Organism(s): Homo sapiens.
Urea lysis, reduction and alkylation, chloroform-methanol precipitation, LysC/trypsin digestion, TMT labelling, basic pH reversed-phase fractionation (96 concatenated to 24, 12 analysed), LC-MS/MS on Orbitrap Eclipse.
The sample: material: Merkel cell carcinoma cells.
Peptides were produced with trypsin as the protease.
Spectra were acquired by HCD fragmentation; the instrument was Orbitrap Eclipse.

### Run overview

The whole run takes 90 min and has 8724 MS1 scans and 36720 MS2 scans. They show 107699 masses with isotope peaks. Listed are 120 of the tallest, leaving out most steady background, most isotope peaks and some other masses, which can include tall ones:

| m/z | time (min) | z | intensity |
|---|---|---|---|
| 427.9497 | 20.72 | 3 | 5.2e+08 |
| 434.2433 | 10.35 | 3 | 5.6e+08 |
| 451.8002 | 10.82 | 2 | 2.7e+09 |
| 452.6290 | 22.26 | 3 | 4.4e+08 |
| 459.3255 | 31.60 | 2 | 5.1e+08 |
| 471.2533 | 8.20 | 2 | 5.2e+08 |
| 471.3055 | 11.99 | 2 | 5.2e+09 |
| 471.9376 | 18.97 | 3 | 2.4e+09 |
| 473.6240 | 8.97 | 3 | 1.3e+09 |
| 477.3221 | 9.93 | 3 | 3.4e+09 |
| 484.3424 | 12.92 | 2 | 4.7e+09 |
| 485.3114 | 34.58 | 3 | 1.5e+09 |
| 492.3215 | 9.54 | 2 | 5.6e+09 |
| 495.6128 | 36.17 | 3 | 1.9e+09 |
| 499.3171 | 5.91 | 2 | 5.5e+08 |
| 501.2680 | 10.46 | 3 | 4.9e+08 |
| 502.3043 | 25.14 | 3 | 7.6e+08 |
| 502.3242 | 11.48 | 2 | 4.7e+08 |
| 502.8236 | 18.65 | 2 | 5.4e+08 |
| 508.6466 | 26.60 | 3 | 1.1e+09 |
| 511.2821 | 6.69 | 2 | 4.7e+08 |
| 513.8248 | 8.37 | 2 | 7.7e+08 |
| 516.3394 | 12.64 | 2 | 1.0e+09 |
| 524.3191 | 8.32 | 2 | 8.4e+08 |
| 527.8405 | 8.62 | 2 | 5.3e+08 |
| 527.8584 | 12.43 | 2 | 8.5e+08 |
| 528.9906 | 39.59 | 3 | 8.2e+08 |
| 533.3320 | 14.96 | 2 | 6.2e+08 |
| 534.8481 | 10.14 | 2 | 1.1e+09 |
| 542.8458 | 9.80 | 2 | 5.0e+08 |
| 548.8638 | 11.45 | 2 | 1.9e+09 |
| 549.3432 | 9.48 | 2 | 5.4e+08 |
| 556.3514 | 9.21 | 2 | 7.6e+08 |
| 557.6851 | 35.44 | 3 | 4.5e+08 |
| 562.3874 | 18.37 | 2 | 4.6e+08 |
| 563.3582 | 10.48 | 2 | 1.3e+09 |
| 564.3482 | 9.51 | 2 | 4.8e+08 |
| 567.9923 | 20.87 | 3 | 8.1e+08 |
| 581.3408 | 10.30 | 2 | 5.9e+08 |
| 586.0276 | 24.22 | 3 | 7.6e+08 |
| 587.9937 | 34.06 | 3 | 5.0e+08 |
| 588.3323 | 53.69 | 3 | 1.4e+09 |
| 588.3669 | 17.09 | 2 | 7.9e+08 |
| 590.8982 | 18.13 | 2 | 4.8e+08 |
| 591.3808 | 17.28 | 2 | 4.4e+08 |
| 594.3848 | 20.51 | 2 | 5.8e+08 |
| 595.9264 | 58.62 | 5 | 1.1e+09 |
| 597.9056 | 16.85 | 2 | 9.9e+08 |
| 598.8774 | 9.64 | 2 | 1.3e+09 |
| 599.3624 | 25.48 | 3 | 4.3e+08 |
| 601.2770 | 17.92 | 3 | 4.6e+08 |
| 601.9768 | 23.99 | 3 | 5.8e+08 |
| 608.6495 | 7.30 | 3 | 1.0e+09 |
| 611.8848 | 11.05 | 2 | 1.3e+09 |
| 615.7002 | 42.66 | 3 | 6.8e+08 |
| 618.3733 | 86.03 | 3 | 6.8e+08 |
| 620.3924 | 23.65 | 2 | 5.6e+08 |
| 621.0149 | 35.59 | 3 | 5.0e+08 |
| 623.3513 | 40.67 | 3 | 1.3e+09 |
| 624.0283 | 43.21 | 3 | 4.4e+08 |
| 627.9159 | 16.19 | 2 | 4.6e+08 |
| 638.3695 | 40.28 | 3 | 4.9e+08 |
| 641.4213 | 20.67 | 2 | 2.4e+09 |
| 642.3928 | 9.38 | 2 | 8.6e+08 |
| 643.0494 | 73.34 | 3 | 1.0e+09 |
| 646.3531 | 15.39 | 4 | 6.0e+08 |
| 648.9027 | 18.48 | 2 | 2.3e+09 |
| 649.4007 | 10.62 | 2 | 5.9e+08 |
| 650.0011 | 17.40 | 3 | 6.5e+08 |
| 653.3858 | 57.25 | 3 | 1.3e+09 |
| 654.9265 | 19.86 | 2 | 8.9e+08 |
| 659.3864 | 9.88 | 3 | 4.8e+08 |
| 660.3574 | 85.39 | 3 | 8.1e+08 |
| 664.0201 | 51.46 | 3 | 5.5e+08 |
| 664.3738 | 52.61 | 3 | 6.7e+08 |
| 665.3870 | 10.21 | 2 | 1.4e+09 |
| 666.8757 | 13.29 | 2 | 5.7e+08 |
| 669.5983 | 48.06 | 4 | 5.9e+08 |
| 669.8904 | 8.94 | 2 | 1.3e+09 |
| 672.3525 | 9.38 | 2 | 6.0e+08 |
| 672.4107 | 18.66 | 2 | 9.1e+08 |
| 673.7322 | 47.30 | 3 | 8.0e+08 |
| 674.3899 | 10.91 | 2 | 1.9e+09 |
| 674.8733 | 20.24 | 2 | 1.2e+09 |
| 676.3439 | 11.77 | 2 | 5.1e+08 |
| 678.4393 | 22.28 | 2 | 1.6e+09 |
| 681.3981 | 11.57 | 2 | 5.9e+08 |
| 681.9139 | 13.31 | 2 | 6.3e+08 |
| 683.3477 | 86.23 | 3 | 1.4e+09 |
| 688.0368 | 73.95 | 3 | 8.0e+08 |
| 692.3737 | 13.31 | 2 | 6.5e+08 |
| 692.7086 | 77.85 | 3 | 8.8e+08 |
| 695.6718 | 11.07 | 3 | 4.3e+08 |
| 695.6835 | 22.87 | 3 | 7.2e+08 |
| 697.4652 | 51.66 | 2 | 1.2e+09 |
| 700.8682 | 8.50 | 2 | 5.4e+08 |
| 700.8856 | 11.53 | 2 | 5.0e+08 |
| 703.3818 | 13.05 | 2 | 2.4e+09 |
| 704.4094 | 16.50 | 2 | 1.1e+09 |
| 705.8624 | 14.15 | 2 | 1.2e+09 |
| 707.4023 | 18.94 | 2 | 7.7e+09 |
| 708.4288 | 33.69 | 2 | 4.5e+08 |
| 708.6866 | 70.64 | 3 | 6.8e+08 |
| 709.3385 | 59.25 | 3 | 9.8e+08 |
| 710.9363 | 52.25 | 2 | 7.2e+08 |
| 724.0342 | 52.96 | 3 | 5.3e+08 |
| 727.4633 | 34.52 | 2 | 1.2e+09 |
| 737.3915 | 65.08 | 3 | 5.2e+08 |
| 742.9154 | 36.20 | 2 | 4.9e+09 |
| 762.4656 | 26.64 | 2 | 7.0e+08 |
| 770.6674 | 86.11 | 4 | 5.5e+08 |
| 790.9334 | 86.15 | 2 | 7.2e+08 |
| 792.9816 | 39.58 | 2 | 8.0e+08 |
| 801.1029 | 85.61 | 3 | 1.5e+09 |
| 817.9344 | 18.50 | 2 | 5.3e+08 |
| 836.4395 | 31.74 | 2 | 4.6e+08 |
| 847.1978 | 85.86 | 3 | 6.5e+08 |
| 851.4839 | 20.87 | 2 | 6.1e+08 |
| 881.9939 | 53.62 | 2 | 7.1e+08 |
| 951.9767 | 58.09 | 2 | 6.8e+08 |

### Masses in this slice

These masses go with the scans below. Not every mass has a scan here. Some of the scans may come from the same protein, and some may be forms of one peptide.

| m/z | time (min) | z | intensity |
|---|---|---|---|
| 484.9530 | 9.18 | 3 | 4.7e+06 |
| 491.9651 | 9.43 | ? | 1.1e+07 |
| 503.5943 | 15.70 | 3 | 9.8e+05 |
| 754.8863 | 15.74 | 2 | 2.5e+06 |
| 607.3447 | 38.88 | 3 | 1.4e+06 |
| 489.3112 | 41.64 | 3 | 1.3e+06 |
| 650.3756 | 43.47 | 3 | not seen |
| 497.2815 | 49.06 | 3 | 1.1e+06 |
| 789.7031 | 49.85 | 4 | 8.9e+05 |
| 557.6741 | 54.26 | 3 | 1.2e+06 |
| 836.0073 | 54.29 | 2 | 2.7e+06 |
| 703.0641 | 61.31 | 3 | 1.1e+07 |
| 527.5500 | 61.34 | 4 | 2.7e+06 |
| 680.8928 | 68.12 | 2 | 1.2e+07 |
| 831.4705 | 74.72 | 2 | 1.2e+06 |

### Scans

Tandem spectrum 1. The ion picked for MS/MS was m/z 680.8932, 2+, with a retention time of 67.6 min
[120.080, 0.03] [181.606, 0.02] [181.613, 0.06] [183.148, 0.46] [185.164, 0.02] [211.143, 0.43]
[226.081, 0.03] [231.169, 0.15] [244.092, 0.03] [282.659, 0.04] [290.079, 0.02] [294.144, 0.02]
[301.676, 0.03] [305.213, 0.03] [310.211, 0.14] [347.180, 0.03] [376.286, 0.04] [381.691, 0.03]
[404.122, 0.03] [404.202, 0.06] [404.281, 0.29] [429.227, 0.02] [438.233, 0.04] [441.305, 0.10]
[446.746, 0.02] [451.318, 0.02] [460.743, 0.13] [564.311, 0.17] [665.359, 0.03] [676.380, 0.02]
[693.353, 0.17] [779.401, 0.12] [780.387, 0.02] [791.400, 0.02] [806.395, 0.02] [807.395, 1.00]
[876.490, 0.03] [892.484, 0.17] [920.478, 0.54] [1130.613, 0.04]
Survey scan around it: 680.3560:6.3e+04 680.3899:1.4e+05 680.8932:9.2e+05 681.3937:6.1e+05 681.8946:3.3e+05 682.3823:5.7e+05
Sequence: (tmtpro)-VC(cam)ENIPIVL (firm)
Peak assignments: 183.15 internal-IP-CO, 211.14 internal-IP, 226.08 internal-EN-H2O, 231.17 y2, 244.09 internal-EN, 290.08 internal-C(cam)E, 305.21 whole tag, 310.21 internal-PIV, 376.29 a1, 404.12 internal-C(cam)EN, 404.28 b1, 441.31 y4, 564.31 b2, 665.36 a3, 693.35 b3, 779.40 a4, 807.40 b4, 892.48 a5, 920.48 b5, 1130.61 b7

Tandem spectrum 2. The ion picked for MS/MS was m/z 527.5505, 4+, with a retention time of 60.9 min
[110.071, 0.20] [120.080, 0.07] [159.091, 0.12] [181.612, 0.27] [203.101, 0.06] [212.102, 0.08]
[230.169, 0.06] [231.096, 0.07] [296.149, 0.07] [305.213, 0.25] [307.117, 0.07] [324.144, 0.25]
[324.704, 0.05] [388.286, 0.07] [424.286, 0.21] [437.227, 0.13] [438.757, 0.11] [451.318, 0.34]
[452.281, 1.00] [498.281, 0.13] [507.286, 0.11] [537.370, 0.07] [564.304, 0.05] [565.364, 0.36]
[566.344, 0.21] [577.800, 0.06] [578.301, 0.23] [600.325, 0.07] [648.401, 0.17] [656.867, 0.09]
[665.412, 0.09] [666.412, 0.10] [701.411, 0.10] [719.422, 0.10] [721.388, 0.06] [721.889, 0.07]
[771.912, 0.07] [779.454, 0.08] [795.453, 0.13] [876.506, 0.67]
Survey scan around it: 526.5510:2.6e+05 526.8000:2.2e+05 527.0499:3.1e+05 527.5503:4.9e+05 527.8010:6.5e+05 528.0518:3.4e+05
Sequence: (tmtpro)-FITEIWHPNVDK(tmtpro) (firm)
Peak assignments: 110.07 imm(H), 120.08 imm(F), 159.09 imm(W), 203.10 internal-TE-CO, 212.10 internal-PN, 231.10 internal-TE, 296.15 internal-WH-CO, 305.21 whole tag, 324.14 internal-WH, 424.29 a1, 437.23 internal-IWH, 438.76 y5^2, 451.32 y1, 452.28 b1, 498.28 y6-H2O^2, 507.29 y6^2, 537.37 a2, 565.36 b2, 566.34 y2, 600.33 y7^2, 648.40 b3-H2O, 656.87 y8^2, 665.41 y3, 666.41 b3, 721.39 y9^2, 721.89 b9^2, 771.91 y10^2, 779.45 y4, 795.45 b4, 876.51 y5

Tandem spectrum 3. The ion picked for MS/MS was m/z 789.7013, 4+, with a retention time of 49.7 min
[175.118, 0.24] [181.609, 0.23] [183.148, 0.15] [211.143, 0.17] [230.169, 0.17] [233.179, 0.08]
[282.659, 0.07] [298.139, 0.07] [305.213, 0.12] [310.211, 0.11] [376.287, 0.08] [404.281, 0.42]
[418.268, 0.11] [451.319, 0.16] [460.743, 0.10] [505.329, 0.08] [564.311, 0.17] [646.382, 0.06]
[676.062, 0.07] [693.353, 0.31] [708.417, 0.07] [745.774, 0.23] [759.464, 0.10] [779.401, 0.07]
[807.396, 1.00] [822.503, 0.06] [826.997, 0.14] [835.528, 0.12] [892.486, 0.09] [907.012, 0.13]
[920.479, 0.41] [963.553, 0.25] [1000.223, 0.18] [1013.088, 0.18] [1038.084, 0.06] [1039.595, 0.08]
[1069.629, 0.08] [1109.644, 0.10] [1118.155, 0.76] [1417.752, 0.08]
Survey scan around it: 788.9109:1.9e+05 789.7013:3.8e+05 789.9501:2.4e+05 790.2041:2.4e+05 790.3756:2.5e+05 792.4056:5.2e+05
Sequence: (tmtpro)-VC(cam)ENIPIVLC(cam)GNK(tmtpro)VDIK(tmtpro)DR isolated at M+1 (firm)
Peak assignments: 175.12 y1, 183.15 internal-IP-CO, 211.14 internal-IP, 305.21 whole tag, 310.21 internal-PIV, 376.29 a1, 404.28 b1, 418.27 y4^2, 564.31 b2, 693.35 b3, 745.77 y14^3, 779.40 a4, 807.40 b4, 827.00 y9^2, 835.53 y4, 892.49 a5, 907.01 y10^2, 920.48 b5, 963.55 y11^2, 1013.09 y12^2, 1069.63 y13^2, 1109.64 y14-NH3^2, 1118.16 y14^2

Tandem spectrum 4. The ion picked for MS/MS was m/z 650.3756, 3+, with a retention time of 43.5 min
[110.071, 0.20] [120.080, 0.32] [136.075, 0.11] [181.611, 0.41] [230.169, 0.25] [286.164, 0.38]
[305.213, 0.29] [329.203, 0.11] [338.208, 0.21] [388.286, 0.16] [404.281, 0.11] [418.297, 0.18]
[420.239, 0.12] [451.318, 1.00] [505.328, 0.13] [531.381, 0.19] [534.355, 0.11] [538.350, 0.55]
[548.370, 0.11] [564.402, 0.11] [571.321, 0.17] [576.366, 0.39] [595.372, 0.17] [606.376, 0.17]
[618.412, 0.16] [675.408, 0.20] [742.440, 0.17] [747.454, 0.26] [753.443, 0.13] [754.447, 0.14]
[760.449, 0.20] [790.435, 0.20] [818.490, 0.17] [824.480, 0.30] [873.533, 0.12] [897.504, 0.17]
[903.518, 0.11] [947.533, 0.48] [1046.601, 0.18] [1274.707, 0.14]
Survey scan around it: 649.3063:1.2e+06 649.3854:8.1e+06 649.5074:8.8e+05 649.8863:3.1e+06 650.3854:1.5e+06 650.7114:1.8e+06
Sequence: (tmtpro)-LLSEAEVLDHSK(tmtpro) (firm)
Peak assignments: 110.07 imm(H), 305.21 whole tag, 329.20 y3-H2O^2, 338.21 y3^2, 418.30 b1, 451.32 y1, 531.38 b2, 538.35 y2, 618.41 b3, 675.41 y3, 747.45 b4, 790.44 y4, 818.49 b5, 903.52 y5, 947.53 b6, 1046.60 b7, 1274.71 b9

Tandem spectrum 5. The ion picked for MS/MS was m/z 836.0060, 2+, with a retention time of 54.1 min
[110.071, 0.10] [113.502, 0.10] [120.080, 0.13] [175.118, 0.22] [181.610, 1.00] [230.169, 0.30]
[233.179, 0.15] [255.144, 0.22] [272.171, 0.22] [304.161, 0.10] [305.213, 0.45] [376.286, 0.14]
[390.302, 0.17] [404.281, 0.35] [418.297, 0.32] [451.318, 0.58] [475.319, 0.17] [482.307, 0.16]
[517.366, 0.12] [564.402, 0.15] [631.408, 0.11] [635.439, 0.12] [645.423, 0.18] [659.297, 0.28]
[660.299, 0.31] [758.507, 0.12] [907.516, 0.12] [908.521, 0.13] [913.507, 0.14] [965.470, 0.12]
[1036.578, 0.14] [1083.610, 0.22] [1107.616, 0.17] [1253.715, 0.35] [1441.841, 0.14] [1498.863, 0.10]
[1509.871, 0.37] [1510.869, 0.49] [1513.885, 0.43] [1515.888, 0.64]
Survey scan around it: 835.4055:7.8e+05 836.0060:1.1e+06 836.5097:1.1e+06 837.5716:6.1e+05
Sequence: (tmtpro)-LGLGISSGTVPIPR (firm)
Peak assignments: 175.12 y1, 255.14 y2-NH3, 272.17 y2, 305.21 whole tag, 390.30 a1, 418.30 b1, 475.32 b2, 482.31 y4, 645.42 b4, 758.51 b5, 913.51 y9, 1083.61 y11, 1253.72 y13

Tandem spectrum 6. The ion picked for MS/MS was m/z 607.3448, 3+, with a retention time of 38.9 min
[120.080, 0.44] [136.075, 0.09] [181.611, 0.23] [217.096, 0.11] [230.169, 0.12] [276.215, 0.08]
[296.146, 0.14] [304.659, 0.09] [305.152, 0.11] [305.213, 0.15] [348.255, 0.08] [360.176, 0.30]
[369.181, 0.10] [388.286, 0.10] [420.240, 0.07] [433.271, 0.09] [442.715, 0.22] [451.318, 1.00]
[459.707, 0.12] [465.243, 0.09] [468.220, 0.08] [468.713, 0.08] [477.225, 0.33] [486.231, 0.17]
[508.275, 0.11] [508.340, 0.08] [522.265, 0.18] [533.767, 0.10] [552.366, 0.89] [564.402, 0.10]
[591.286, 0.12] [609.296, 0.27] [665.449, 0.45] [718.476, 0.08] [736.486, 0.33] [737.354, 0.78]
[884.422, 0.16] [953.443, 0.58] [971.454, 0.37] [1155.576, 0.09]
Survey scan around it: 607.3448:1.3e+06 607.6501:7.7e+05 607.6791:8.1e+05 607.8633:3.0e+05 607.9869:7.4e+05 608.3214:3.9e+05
Sequence: (tmtpro)-C(cam)GSQFSIALTK(tmtpro) (firm)
Peak assignments: 120.08 imm(F), 305.21 whole tag, 451.32 y1, 465.24 b1, 522.27 b2, 552.37 y2, 591.29 b3-H2O, 609.30 b3, 665.45 y3, 718.48 y4-H2O, 736.49 y4, 737.35 b4, 884.42 b5, 953.44 b6-H2O, 971.45 b6, 1155.58 b8

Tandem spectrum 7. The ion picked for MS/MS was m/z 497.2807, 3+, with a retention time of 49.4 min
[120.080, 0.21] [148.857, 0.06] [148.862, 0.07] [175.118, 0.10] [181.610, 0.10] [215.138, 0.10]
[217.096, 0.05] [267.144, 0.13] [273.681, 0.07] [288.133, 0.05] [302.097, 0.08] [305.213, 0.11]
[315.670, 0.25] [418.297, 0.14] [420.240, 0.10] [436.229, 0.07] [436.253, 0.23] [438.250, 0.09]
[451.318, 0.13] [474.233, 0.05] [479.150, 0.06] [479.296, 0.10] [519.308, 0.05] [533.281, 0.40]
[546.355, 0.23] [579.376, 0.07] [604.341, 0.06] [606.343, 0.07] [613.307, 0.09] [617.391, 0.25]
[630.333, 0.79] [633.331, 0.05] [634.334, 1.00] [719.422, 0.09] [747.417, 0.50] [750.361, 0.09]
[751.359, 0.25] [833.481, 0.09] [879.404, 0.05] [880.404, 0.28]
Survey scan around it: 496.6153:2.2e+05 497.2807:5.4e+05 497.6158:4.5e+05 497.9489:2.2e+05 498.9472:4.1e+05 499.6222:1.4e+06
Sequence: (tmtpro)-DVDLIPPFNR (firm)
Peak assignments: 120.08 imm(F), 175.12 y1, 267.14 y4^2, 305.21 whole tag, 315.67 y5^2, 420.24 b1, 436.23 y3, 519.31 b2, 533.28 y4, 606.34 a3, 613.31 y5-NH3, 630.33 y5, 634.33 b3, 719.42 a4, 747.42 b4

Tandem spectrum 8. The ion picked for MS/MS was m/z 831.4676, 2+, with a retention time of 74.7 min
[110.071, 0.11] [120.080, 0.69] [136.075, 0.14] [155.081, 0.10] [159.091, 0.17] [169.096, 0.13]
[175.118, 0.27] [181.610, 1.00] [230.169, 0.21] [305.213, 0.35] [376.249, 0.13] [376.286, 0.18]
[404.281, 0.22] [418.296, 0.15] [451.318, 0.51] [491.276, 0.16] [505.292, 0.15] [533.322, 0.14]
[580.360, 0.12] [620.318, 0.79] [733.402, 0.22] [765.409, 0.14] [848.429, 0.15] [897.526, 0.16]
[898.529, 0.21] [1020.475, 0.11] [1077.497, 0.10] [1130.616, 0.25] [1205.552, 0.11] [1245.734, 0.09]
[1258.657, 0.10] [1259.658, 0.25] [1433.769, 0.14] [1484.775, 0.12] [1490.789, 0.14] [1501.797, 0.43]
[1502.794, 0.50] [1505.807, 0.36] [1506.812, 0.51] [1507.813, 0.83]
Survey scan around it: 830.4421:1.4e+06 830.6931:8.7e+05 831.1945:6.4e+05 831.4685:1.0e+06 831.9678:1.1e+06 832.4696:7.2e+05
Sequence: (tmtpro)-VETMPGLGWVLR (good)
Peak assignments: 159.09 imm(W), 175.12 y1, 305.21 whole tag, 376.29 a1, 404.28 b1, 533.32 b2, 765.41 b4, 897.53 y8, 1258.66 y11

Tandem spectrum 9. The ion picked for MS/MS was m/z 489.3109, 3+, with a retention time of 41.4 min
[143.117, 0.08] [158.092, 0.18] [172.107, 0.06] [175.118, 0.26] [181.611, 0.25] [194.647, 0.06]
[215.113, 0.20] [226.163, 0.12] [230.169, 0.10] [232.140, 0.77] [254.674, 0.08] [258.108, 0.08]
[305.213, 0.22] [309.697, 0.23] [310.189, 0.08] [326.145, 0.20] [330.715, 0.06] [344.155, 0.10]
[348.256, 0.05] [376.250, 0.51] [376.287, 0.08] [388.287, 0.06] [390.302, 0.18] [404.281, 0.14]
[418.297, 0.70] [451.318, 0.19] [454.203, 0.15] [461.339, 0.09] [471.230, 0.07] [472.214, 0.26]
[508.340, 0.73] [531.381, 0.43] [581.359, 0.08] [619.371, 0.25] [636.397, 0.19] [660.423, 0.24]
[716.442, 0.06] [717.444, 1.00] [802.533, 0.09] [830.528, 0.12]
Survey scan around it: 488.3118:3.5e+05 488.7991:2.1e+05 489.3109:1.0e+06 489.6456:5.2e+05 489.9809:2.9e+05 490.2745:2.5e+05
Sequence: (tmtpro)-LLEGLQGK(tmtpro) (firm)
Peak assignments: 226.16 y1^2, 254.67 y2^2, 305.21 whole tag, 310.19 y3-NH3^2, 390.30 a1, 418.30 b1, 451.32 y1, 508.34 y2, 531.38 b2, 619.37 y3-NH3, 636.40 y3, 660.42 b3, 717.44 b4, 802.53 a5, 830.53 b5

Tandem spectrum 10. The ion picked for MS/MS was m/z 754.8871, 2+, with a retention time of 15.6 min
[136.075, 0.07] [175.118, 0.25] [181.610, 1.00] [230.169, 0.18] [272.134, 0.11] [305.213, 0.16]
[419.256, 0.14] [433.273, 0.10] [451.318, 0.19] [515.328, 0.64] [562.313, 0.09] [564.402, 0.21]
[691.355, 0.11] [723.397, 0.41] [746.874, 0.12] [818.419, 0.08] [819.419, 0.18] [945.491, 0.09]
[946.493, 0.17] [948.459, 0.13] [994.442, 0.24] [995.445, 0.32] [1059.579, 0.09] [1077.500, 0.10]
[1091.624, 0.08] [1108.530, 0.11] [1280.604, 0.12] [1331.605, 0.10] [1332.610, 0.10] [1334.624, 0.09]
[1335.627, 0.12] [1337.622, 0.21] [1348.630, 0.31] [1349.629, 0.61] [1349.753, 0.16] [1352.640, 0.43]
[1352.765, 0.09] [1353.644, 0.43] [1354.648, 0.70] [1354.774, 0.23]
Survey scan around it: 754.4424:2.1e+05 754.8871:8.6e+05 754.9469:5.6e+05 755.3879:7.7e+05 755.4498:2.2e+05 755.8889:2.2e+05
Sequence: (tmtpro)-QEEGMDLINR (firm)
Peak assignments: 175.12 y1, 272.13 y2-NH3, 305.21 whole tag, 433.27 b1, 515.33 y4, 562.31 b2, 691.36 b3, 818.42 y7, 994.44 b6

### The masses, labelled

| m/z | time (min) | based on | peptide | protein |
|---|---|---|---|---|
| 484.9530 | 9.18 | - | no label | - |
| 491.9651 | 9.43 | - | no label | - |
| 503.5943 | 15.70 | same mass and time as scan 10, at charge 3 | (tmtpro)-QEEGMDLINR | PABIR1 |
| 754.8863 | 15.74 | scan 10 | (tmtpro)-QEEGMDLINR | PABIR1 |
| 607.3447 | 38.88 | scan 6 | (tmtpro)-C(cam)GSQFSIALTK(tmtpro) | HERC2 |
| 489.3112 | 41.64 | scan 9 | (tmtpro)-LLEGLQGK(tmtpro) | HERC2 |
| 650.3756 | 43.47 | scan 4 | (tmtpro)-LLSEAEVLDHSK(tmtpro) | POMGNT1 |
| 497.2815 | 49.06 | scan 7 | (tmtpro)-DVDLIPPFNR | HERC2 (or a close relative) |
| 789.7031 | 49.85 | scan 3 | (tmtpro)-VC(cam)ENIPIVLC(cam)GNK(tmtpro)VDIK(tmtpro)DR isolated at M+1 | RAN |
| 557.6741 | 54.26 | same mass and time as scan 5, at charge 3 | (tmtpro)-LGLGISSGTVPIPR | HERC2 |
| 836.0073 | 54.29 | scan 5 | (tmtpro)-LGLGISSGTVPIPR | HERC2 |
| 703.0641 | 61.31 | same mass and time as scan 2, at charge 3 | (tmtpro)-FITEIWHPNVDK(tmtpro) | UBE2G1 |
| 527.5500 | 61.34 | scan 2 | (tmtpro)-FITEIWHPNVDK(tmtpro) | UBE2G1 |
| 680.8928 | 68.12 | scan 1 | (tmtpro)-VC(cam)ENIPIVL | RAN |
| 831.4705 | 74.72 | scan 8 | (tmtpro)-VETMPGLGWVLR | POMGNT1 |

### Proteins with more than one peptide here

- Scans 1 and 3: 2 peptides of GTP-binding nuclear protein Ran (RAN, P62826). These scans cover residues 111-129 of its 216 residues.
- Scans 4 and 8: 2 peptides of Protein O-linked-mannose beta-1,2-N-acetylglucosaminyltransferase 1 (POMGNT1, Q8WZA1). These scans cover residues 443-454 and 548-559 of its 660 residues.
- Scans 5, 6, 7 and 9: 4 peptides of E3 ubiquitin-protein ligase HERC2 (HERC2, O95714). These scans cover residues 664-674, 702-709, 1716-1725 and 3024-3037 of its 4834 residues. 1 of the peptides could also come from a close relative.